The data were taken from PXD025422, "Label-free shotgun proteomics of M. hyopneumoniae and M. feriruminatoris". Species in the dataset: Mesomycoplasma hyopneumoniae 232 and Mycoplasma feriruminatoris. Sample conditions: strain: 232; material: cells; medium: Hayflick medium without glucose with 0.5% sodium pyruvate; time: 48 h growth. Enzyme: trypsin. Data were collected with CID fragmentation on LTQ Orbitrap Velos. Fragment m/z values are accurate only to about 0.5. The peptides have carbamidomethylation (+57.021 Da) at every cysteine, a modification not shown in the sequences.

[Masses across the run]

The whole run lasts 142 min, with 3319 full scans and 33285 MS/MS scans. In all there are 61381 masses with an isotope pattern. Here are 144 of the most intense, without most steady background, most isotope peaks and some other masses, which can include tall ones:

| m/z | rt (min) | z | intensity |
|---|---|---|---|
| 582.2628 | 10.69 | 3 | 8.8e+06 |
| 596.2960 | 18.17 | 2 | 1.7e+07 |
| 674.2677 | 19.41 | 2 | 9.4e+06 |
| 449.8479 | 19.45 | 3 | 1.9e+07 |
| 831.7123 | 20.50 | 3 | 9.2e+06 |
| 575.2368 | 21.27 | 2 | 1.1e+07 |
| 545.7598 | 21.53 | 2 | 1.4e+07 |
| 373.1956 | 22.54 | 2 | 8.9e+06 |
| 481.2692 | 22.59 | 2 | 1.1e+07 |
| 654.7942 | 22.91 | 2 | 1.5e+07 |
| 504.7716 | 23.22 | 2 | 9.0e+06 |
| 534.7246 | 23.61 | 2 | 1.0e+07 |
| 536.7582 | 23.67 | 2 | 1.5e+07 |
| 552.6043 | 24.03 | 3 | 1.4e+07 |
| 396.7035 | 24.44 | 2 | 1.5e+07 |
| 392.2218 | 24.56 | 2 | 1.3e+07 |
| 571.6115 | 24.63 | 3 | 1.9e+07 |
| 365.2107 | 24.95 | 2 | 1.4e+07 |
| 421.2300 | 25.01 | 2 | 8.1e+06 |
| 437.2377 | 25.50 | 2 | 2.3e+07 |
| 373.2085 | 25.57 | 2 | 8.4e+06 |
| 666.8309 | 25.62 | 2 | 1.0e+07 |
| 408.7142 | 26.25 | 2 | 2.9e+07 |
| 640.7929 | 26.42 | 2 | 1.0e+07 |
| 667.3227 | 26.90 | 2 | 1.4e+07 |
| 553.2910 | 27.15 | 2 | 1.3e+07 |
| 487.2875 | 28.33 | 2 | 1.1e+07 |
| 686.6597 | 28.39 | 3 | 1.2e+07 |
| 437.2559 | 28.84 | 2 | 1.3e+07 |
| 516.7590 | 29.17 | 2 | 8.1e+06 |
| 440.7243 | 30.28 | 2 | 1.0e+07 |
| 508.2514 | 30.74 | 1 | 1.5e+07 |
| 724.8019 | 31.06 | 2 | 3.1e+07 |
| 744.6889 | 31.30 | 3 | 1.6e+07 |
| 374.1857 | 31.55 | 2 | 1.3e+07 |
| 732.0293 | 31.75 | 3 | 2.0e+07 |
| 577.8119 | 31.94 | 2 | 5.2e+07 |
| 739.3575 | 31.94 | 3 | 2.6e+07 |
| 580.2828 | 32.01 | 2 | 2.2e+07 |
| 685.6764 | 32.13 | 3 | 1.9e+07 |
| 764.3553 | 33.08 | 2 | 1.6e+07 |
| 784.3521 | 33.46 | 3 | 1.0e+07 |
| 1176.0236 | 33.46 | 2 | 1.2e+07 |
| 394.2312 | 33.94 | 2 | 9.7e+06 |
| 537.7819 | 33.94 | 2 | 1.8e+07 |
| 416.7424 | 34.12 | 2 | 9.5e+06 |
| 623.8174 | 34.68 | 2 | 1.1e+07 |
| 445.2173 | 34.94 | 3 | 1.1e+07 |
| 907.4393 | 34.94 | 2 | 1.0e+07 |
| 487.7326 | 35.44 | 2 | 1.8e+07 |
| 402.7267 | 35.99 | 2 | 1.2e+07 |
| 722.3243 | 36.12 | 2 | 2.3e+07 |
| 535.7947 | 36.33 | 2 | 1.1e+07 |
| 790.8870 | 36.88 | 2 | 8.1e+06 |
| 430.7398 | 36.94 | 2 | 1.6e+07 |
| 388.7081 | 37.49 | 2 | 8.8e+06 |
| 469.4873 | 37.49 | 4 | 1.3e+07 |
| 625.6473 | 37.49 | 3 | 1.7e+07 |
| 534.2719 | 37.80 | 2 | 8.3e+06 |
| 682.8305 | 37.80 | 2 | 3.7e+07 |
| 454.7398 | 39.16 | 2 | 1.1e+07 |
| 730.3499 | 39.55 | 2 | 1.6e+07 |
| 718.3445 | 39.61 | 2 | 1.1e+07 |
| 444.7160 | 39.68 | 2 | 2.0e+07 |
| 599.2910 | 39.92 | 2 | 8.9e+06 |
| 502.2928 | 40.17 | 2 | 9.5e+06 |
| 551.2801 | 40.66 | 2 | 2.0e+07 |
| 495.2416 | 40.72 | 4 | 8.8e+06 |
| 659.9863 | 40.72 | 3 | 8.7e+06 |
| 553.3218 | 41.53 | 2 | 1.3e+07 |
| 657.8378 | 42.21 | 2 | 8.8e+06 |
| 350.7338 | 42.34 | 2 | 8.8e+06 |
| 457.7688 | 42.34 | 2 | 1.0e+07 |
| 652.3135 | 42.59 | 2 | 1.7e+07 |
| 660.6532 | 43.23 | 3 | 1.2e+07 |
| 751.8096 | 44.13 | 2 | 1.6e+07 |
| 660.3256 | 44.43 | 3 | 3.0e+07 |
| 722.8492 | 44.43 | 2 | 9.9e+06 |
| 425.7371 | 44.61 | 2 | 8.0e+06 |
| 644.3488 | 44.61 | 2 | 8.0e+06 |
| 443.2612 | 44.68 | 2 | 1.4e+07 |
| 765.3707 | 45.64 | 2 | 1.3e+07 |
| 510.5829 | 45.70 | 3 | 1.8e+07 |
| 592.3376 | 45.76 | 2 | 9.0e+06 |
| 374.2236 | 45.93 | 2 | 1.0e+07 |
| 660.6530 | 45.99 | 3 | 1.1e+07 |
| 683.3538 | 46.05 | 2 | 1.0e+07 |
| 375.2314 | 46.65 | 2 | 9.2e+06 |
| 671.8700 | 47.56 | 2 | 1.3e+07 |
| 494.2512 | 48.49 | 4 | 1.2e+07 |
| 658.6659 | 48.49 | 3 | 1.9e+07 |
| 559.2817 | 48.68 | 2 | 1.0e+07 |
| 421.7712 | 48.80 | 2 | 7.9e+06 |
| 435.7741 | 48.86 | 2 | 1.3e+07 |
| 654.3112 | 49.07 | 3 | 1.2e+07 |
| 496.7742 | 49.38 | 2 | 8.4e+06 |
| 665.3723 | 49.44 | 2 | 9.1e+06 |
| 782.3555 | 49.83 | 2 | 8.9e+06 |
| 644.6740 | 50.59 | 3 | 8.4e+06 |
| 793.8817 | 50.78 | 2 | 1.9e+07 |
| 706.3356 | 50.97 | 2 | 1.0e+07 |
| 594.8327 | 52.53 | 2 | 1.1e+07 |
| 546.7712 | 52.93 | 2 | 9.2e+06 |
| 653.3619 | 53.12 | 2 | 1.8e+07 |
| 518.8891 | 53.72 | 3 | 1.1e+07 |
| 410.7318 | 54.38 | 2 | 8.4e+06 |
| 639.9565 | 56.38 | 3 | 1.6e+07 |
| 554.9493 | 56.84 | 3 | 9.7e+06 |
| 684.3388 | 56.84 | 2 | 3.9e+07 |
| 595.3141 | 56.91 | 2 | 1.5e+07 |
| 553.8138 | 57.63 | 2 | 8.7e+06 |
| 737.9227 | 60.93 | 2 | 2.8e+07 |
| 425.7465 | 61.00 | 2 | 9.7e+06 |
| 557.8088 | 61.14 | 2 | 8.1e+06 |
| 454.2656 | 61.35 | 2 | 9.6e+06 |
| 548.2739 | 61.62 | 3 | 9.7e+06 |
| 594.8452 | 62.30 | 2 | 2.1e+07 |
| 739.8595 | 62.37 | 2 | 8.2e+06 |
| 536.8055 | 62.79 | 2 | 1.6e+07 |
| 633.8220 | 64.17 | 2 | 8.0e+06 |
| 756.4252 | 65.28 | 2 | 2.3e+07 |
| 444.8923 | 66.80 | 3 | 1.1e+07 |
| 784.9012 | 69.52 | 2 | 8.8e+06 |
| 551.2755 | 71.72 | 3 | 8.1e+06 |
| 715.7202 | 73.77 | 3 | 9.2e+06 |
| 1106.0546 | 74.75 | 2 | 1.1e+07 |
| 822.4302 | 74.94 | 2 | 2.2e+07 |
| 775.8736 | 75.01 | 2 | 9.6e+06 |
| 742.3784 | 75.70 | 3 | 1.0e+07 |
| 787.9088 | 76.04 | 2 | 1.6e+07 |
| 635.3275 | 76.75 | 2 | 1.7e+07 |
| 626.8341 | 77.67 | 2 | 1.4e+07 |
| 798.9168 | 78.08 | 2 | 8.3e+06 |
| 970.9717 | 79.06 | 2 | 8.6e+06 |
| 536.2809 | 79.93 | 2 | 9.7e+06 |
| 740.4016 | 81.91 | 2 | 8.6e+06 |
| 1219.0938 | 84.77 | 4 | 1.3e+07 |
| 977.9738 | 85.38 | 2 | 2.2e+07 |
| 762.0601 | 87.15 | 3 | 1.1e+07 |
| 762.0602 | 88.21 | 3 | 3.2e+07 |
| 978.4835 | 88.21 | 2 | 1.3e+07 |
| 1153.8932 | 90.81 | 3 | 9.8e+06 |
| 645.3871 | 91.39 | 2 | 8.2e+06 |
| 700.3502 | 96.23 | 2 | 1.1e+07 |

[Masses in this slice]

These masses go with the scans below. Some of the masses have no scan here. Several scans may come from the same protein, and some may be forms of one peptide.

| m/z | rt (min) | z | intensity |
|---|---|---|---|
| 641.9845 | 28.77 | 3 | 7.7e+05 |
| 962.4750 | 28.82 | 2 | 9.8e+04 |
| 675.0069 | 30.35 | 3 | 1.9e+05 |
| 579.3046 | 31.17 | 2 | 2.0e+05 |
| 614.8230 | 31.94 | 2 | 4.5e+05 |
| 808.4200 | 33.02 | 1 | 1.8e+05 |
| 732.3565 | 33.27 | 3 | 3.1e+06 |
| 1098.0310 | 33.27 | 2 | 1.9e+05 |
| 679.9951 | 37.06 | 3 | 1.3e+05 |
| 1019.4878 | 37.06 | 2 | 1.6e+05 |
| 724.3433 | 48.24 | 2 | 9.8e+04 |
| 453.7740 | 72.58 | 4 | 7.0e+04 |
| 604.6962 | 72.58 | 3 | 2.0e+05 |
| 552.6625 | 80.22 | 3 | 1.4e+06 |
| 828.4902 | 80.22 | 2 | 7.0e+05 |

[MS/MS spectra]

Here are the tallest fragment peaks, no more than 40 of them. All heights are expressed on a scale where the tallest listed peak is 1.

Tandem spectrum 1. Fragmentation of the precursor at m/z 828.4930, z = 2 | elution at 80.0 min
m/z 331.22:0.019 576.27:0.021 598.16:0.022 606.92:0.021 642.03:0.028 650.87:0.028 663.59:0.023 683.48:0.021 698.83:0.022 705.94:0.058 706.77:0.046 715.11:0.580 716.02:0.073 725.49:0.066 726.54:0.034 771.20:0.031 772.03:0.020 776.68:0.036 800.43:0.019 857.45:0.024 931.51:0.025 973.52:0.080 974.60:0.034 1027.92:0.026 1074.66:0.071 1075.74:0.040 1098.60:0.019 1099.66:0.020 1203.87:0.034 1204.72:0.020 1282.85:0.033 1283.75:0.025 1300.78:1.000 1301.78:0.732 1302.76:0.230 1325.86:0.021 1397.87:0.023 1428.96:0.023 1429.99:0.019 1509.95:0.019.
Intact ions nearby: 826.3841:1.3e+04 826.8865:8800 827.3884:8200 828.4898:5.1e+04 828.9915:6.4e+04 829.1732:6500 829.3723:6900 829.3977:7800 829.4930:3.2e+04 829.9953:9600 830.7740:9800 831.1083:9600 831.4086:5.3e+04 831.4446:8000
Proposed sequence: NIKPETFTPALIALK, 99%
Protein: Uncharacterized protein (mhp493, Q600G2, Mesomycoplasma hyopneumoniae)
Ions assigned: 331.22 [y3], 606.92 [b11(2+)], 642.03 [y12-18(2+)], 650.87 [y12(2+)], 683.48 [b6], 705.94 [y13-18(2+)], 715.11 [y13(2+)], 725.49 [y7], 726.54 [y7 iso1], 931.51 [b8], 973.52 [y9], 974.60 [y9 iso1], 1074.66 [y10], 1075.74 [y10 iso1], 1099.66 [b10], 1282.85 [y12-18], 1300.78 [y12], 1301.78 [y12 iso1], 1325.86 [b12], 1428.96 [y13], 1429.99 [y13 iso1], 1509.95 [b14]

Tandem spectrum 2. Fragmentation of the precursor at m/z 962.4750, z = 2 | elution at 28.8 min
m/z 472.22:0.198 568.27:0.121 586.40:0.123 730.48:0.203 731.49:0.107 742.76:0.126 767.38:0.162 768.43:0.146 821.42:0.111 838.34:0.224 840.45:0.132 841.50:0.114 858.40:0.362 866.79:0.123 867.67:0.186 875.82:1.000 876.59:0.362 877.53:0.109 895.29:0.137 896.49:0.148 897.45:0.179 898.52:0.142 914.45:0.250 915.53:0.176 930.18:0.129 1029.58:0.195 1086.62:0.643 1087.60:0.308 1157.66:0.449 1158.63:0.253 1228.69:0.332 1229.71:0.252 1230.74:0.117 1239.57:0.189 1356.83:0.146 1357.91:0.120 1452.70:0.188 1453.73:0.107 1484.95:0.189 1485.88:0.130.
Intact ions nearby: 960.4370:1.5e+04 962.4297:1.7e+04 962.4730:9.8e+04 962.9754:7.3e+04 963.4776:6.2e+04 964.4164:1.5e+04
Proposed sequence: SSHQQQAAGGNQGSGLIQR, 99%
Protein: Uncharacterized protein (mhp493, Q600G2, Mesomycoplasma hyopneumoniae)
Ions assigned: 568.27 [b5], 586.40 [y5], 730.48 [y7], 731.49 [y7 iso1], 767.38 [b7], 821.42 [b8-17], 838.34 [b8], 840.45 [y8-18], 858.40 [y8], 875.82 [y17(2+) or b18(2+)], 1029.58 [y10], 1086.62 [y11], 1087.60 [y11 iso1], 1157.66 [y12], 1158.63 [y12 iso1], 1228.69 [y13], 1229.71 [y13 iso1], 1356.83 [y14], 1357.91 [y14 iso1], 1484.95 [y15], 1485.88 [y15 iso1]

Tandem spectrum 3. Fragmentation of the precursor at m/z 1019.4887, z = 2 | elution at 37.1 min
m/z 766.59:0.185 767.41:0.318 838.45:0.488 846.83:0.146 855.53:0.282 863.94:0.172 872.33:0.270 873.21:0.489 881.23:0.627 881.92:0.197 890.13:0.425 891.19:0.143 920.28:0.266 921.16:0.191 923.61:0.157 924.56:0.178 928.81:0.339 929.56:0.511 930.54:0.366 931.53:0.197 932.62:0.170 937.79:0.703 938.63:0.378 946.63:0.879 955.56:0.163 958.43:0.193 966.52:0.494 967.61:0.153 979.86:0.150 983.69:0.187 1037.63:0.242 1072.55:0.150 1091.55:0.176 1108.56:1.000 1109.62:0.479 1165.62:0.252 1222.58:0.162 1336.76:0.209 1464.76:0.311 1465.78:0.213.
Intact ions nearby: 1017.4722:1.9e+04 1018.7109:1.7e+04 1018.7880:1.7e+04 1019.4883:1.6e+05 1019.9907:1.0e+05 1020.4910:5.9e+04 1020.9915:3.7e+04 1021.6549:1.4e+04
Proposed sequence: GNVSSHQQQAAGGNQGSGLIQ, 99%
Protein: Uncharacterized protein (mhp493, Q600G2, Mesomycoplasma hyopneumoniae)
Ions assigned: 838.45 [b8], 855.53 [y9-18], 890.13 [b19(2+)], 930.54 [y10], 931.53 [y10 iso1], 946.63 [b20(2+)], 966.52 [b9], 967.61 [b9 iso1], 1037.63 [b10], 1072.55 [y12], 1091.55 [b11-17], 1108.56 [b11], 1109.62 [b11 iso1], 1165.62 [b12], 1222.58 [b13], 1336.76 [b14], 1464.76 [b15], 1465.78 [b15 iso1]

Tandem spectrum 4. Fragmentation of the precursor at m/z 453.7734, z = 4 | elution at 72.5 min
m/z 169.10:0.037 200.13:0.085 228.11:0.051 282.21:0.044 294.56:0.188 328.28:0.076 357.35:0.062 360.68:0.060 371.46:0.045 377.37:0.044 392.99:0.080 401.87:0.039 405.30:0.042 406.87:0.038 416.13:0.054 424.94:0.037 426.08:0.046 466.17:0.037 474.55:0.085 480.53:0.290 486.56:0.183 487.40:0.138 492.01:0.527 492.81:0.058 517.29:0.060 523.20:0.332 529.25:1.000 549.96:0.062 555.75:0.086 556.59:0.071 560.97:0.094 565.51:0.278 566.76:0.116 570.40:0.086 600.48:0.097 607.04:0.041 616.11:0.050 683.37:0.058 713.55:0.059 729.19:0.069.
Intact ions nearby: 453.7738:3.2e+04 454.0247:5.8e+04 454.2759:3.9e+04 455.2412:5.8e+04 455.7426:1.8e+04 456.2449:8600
Proposed sequence: NIKPETFTPALIALKR, 99%
Protein: Uncharacterized protein (mhp493, Q600G2, Mesomycoplasma hyopneumoniae)
Ions assigned: 200.13 [a2], 228.11 [b2], 294.56 [y8(3+)], 486.56 [y13(3+)], 492.01 [y9(2+)], 523.20 [y14-18(3+)], 529.25 [y14(3+)], 565.51 [y10(2+)], 600.48 [y5], 616.11 [y11(2+)], 683.37 [b6], 713.55 [y6], 729.19 [y13(2+)]

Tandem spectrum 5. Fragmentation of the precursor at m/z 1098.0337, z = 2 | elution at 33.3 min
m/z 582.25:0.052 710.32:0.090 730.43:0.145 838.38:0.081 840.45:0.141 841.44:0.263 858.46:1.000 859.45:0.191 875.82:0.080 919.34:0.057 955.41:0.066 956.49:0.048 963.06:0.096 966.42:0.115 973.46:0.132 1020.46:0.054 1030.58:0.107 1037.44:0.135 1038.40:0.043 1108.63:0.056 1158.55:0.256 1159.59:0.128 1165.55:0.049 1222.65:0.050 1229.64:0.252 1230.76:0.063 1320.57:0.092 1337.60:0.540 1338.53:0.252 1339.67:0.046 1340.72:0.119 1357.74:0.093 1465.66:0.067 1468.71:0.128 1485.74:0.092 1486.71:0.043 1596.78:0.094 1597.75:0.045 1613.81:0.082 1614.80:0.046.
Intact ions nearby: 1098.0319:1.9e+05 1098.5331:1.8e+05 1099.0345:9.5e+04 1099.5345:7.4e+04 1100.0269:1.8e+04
Relative to scan 3, the neutral mass is about 157.09 Da heavier. Recurring here: that scan's b8, b9, b10, b11, b12 and b13. Shifted by that mass: that scan's y12 to 1229.64 (y13 here).
Proposed sequence: GNVSSHQQQAAGGN[Deamidated]QGSGLIQR, 98%
Protein: Uncharacterized protein (mhp493, Q600G2, Mesomycoplasma hyopneumoniae)
Ions assigned: 582.25 [b6], 710.32 [b7], 730.43 [y7], 838.38 [b8], 840.45 [y8-18], 841.44 [y8-17], 858.46 [y8], 859.45 [y8 iso1], 875.82 [y17(2+)], 919.34 [y18(2+)], 955.41 [y9-18], 963.06 [y19(2+)], 966.42 [b9], 973.46 [y9], 1020.46 [b10-17], 1030.58 [y10], 1037.44 [b10], 1038.40 [b10 iso1], 1108.63 [b11], 1158.55 [y12], 1159.59 [y12 iso1], 1165.55 [b12], 1222.65 [b13], 1229.64 [y13], 1230.76 [y13 iso1], 1320.57 [b14-17], 1337.60 [b14], 1338.53 [b14 iso1], 1340.72 [y14-17], 1357.74 [y14], 1465.66 [b15], 1468.71 [y15-17], 1485.74 [y15], 1486.71 [y15 iso1], 1596.78 [y16-17], 1597.75 [y16-17 iso1], 1613.81 [y16], 1614.80 [y16 iso1]

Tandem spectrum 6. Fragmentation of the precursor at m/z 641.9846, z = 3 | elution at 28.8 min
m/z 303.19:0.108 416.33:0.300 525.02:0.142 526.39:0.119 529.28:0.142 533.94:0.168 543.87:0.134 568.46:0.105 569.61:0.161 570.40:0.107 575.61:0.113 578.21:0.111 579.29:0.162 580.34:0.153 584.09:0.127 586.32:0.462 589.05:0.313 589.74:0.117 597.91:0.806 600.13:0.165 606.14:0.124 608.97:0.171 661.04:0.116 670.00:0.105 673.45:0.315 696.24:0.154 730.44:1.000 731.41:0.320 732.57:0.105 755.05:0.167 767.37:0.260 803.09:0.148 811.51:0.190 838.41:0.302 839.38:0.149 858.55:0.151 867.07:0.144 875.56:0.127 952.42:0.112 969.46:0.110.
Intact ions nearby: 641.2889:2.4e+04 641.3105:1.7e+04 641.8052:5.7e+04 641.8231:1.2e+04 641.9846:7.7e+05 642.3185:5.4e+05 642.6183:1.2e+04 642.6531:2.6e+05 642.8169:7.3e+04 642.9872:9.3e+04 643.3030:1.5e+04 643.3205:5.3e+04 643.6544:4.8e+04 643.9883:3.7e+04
Same neutral mass as scan 2, at another charge and at about the same time. Recurring here: that scan's b7, b8, y5, y7 and y8.
Proposed sequence: SSHQQQAAGGNQGSGLIQR, 99%
Protein: Uncharacterized protein (mhp493, Q600G2, Mesomycoplasma hyopneumoniae)
Ions assigned: 303.19 [y2], 416.33 [y3], 529.28 [y4], 533.94 [b11(2+)], 543.87 [y11(2+)], 579.29 [y12(2+)], 586.32 [y5], 589.05 [b12-18(2+)], 597.91 [b12(2+)], 661.04 [b14-18(2+)], 670.00 [b14(2+) or y14-18(2+)], 673.45 [y6], 696.24 [b6], 730.44 [y7], 731.41 [y7 iso1], 755.05 [b16(2+)], 767.37 [b7], 811.51 [b17(2+)], 838.41 [b8], 839.38 [b8 iso1], 858.55 [y8], 875.56 [b18(2+) or y17(2+)], 952.42 [b10]

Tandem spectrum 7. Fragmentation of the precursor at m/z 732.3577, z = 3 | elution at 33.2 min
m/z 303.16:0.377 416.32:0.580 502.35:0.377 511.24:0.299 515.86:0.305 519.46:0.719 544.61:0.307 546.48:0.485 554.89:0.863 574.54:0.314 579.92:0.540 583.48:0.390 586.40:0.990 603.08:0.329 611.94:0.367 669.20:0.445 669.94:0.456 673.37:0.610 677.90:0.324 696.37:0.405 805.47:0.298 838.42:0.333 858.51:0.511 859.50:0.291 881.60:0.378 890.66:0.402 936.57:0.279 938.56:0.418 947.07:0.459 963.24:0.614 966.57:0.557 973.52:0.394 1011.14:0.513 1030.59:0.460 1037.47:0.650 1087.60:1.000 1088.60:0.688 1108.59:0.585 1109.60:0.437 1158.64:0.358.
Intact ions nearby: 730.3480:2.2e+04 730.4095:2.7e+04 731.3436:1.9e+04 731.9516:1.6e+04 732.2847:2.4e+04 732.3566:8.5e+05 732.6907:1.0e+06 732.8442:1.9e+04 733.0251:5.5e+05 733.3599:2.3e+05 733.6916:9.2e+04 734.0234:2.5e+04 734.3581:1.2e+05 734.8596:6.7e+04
The same neutral mass as scan 5, at another charge and at about the same time. The peaks in common include that scan's b9, b10, b11, y8, y9, y10, y12 and y19(2+).
Proposed sequence: GNVSSHQQQAAGGN[Deamidated]QGSGLIQR, 80%; else GNVSSHQQQAAGGNQ[Deamidated]GSGLIQR, 15%
Protein: Uncharacterized protein (mhp493, Q600G2, Mesomycoplasma hyopneumoniae)
Ions assigned (best match): 303.16 [y2], 416.32 [y3], 511.24 [y4-18], 519.46 [b10(2+)], 544.61 [y11(2+)], 554.89 [b11(2+)], 579.92 [y12(2+)], 583.48 [b12(2+)], 586.40 [y5], 611.94 [b13(2+)], 669.20 [b14(2+)], 673.37 [y6], 805.47 [b17(2+)], 838.42 [b8], 858.51 [y8], 859.50 [y8 iso1], 890.66 [b19(2+)], 947.07 [b20(2+)], 963.24 [y19(2+)], 966.57 [b9], 973.52 [y9], 1011.14 [b21(2+)], 1030.59 [y10], 1037.47 [b10], 1087.60 [y11], 1088.60 [y11 iso1], 1108.59 [b11], 1109.60 [b11 iso1], 1158.64 [y12]

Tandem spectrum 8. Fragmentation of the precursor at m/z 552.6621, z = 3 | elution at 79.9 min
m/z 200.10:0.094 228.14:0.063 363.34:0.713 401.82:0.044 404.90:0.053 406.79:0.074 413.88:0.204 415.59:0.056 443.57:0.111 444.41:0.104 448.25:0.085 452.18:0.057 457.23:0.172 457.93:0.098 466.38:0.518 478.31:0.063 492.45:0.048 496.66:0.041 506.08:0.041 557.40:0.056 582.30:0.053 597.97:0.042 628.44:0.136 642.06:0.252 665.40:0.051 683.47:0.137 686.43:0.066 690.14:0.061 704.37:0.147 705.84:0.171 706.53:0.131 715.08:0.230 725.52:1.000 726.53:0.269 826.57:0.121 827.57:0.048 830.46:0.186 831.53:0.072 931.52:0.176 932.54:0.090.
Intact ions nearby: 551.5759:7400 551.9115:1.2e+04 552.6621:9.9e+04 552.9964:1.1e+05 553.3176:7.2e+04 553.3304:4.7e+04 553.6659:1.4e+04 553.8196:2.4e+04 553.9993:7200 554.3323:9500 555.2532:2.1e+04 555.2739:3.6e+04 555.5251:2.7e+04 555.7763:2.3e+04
The same neutral mass as scan 1, in a different charge state and at about the same time. Recurring here: that scan's b6, b8, y7 and y13(2+).
Proposed sequence: NIKPETFTPALIALK, 99%
Protein: Uncharacterized protein (mhp493, Q600G2, Mesomycoplasma hyopneumoniae)
Ions assigned: 200.10 [a2], 228.14 [b2], 363.34 [y7(2+)], 404.90 [y8-18(2+)], 406.79 [b7-18(2+)], 413.88 [y8(2+)], 457.23 [b8-18(2+)], 466.38 [b8(2+)], 478.31 [y9-18(2+)], 557.40 [y5], 582.30 [b5], 597.97 [b11-18(2+)], 628.44 [y6], 642.06 [y12-18(2+)], 665.40 [b6-18], 683.47 [b6], 715.08 [y13(2+)], 725.52 [y7], 726.53 [y7 iso1], 826.57 [y8], 827.57 [y8 iso1], 830.46 [b7], 831.53 [b7 iso1], 931.52 [b8], 932.54 [b8 iso1]

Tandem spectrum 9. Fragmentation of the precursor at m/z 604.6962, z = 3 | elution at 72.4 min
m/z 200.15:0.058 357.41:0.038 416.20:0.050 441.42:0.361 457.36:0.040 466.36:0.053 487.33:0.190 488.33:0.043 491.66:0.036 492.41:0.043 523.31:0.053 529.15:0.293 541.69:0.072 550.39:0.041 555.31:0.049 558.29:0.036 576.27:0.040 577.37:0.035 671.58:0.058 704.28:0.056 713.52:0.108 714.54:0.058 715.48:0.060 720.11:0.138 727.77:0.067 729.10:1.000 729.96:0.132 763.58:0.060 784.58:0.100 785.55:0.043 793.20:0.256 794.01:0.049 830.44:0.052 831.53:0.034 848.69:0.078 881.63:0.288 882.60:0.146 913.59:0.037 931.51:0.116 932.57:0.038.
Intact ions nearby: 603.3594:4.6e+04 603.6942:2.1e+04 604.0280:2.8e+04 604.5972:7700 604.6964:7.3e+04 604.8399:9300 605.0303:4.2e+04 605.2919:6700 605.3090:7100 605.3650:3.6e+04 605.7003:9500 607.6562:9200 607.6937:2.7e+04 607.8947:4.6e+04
Same neutral mass as scan 4, in a different charge state and at about the same time. Shared peaks include that scan's y6, y13(2+) and y14(3+).
Proposed sequence: NIKPETFTPALIALKR, 99%
Protein: Uncharacterized protein (mhp493, Q600G2, Mesomycoplasma hyopneumoniae)
Ions assigned: 200.15 [a2], 357.41 [y6(2+)], 441.42 [y8(2+)], 457.36 [b8-18(2+)], 466.36 [b8(2+)], 487.33 [y4], 488.33 [y4 iso1], 529.15 [y14(3+)], 550.39 [b10(2+)], 713.52 [y6], 714.54 [y6 iso1], 720.11 [y13-18(2+)], 729.10 [y13(2+)], 784.58 [y7], 785.55 [y7 iso1], 793.20 [y14(2+)], 830.44 [b7], 831.53 [b7 iso1], 881.63 [y8], 882.60 [y8 iso1], 913.59 [b8-18], 931.51 [b8], 932.57 [b8 iso1]

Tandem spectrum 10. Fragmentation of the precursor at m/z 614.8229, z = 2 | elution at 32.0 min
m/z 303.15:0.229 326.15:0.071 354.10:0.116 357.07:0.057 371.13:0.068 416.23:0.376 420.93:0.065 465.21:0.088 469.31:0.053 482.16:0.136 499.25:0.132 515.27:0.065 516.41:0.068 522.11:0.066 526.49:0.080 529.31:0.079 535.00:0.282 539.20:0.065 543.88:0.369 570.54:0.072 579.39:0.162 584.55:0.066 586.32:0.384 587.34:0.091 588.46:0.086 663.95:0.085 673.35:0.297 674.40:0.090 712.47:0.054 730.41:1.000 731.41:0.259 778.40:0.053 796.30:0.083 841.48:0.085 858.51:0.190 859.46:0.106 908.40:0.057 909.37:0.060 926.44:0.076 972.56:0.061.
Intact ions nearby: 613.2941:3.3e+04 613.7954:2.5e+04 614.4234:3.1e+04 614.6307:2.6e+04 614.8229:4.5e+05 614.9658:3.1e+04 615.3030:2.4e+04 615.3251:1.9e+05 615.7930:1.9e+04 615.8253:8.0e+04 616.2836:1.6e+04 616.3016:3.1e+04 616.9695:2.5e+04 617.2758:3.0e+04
Against scan 6, this peptide measures about 695.30 Da lighter. Recurring here: scan 6's y3, y4, y5, y6, y7, y8, y11(2+) and y12(2+).
Proposed sequence: AAGGNQGSGLIQR, 99%
Protein: Uncharacterized protein (mhp493, Q600G2, Mesomycoplasma hyopneumoniae)
Ions assigned: 303.15 [y2], 354.10 [b5-17], 371.13 [b5], 416.23 [y3], 482.16 [b6-17], 499.25 [b6], 515.27 [y10(2+)], 529.31 [y4], 535.00 [y11-18(2+)], 539.20 [b7-17], 543.88 [y11(2+)], 579.39 [y12(2+)], 586.32 [y5], 587.34 [y5 iso1], 673.35 [y6], 674.40 [y6 iso1], 712.47 [y7-18], 730.41 [y7], 731.41 [y7 iso1], 796.30 [b10-17], 841.48 [y8-17], 858.51 [y8], 859.46 [y8 iso1], 908.40 [b11-18], 909.37 [b11-17], 926.44 [b11], 972.56 [y9]

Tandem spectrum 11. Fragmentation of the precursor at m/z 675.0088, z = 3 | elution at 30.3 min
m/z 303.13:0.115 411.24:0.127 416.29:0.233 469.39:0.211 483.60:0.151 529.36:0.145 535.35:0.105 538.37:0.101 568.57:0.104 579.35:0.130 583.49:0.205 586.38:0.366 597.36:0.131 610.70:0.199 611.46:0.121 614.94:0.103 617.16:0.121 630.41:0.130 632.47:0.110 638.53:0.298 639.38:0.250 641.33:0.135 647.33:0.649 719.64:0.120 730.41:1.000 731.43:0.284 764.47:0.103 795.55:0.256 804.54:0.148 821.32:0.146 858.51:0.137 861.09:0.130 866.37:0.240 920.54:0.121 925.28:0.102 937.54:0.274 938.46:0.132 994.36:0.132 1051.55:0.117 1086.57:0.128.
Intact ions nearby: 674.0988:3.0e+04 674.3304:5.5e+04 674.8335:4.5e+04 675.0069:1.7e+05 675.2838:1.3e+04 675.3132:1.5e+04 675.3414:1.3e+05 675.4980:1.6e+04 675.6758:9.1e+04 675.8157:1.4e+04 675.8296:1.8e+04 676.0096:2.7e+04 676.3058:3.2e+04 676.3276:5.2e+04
Against scan 2, this peptide measures about 99.07 Da heavier. Shared peaks include scan 2's y5, y7, y8 and y11. Moved by the same mass: scan 2's b7 to 866.37 (b8 here), b8 to 937.54 (b9 here).
Proposed sequence: VSSHQQQAAGGNQGSGLIQR, 99%
Protein: Uncharacterized protein (mhp493, Q600G2, Mesomycoplasma hyopneumoniae)
Ions assigned: 303.13 [y2], 411.24 [b4], 416.29 [y3], 469.39 [b9(2+)], 529.36 [y4], 579.35 [y12(2+)], 583.49 [b12(2+)], 586.38 [y5], 614.94 [y13(2+)], 638.53 [b13-18(2+)], 647.33 [b13(2+)], 719.64 [b15(2+)], 730.41 [y7], 731.43 [y7 iso1], 795.55 [b17-18(2+) or b7], 804.54 [b17(2+)], 858.51 [y8], 861.09 [b18(2+)], 866.37 [b8], 925.28 [b19(2+)], 937.54 [b9], 938.46 [b9 iso1], 994.36 [b10], 1051.55 [b11], 1086.57 [y11]

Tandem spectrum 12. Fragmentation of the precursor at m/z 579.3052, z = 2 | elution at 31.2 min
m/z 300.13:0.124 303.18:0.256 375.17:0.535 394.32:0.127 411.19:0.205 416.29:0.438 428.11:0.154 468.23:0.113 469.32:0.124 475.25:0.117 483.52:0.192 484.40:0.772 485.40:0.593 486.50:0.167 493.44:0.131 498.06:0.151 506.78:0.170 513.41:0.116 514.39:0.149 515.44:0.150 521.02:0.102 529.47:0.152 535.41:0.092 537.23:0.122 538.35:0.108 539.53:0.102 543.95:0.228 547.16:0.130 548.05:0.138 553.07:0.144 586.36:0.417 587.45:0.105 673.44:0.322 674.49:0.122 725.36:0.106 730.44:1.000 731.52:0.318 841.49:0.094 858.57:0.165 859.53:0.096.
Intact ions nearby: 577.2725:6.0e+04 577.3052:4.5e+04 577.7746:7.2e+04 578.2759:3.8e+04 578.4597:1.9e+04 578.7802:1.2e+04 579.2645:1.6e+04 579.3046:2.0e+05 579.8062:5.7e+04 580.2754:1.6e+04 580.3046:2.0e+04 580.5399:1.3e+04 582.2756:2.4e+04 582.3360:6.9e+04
Against scan 10, this peptide measures about 71.04 Da lighter. The peaks in common include scan 10's y3, y4, y5, y6, y7, y8, y10(2+) and y11(2+). Shifted by that mass: scan 10's b5 to 300.13 (b4 here), b6 to 428.11 (b5 here).
Proposed sequence: AGGNQGSGLIQR, 99%
Protein: Uncharacterized protein (mhp493, Q600G2, Mesomycoplasma hyopneumoniae)
Ions assigned: 300.13 [b4], 303.18 [y2], 411.19 [b5-17], 416.29 [y3], 428.11 [b5], 468.23 [b6-17], 515.44 [y10(2+)], 529.47 [y4], 543.95 [y11(2+)], 586.36 [y5], 587.45 [y5 iso1], 673.44 [y6], 674.49 [y6 iso1], 725.36 [b9-17], 730.44 [y7], 731.52 [y7 iso1], 841.49 [y8-17], 858.57 [y8], 859.53 [y8 iso1]

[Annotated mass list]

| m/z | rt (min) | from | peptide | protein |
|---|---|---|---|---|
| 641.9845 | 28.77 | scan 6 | SSHQQQAAGGNQGSGLIQR | mhp493 |
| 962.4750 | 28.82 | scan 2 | SSHQQQAAGGNQGSGLIQR | mhp493 |
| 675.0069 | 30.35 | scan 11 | VSSHQQQAAGGNQGSGLIQR | mhp493 |
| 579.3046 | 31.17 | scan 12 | AGGNQGSGLIQR | mhp493 |
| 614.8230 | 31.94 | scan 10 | AAGGNQGSGLIQR | mhp493 |
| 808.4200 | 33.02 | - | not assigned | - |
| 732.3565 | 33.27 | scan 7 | GNVSSHQQQAAGGN[Deamidated]QGSGLIQR (site uncertain) | mhp493 |
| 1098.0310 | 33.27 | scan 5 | GNVSSHQQQAAGGN[Deamidated]QGSGLIQR | mhp493 |
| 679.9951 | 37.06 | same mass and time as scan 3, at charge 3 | GNVSSHQQQAAGGNQGSGLIQ | mhp493 |
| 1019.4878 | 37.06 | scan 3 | GNVSSHQQQAAGGNQGSGLIQ | mhp493 |
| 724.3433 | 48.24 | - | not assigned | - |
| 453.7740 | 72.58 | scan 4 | NIKPETFTPALIALKR | mhp493 |
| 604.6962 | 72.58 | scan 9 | NIKPETFTPALIALKR | mhp493 |
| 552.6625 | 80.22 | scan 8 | NIKPETFTPALIALK | mhp493 |
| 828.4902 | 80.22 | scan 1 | NIKPETFTPALIALK | mhp493 |

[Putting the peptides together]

- Scans 1, 2, 3, 4, 5, 6, 7, 8, 9, 10, 11 and 12: 8 peptides of Uncharacterized protein (mhp493, Q600G2, Mesomycoplasma hyopneumoniae). These scans cover residues 1375-1396 and 1400-1415 of its 1879 residues.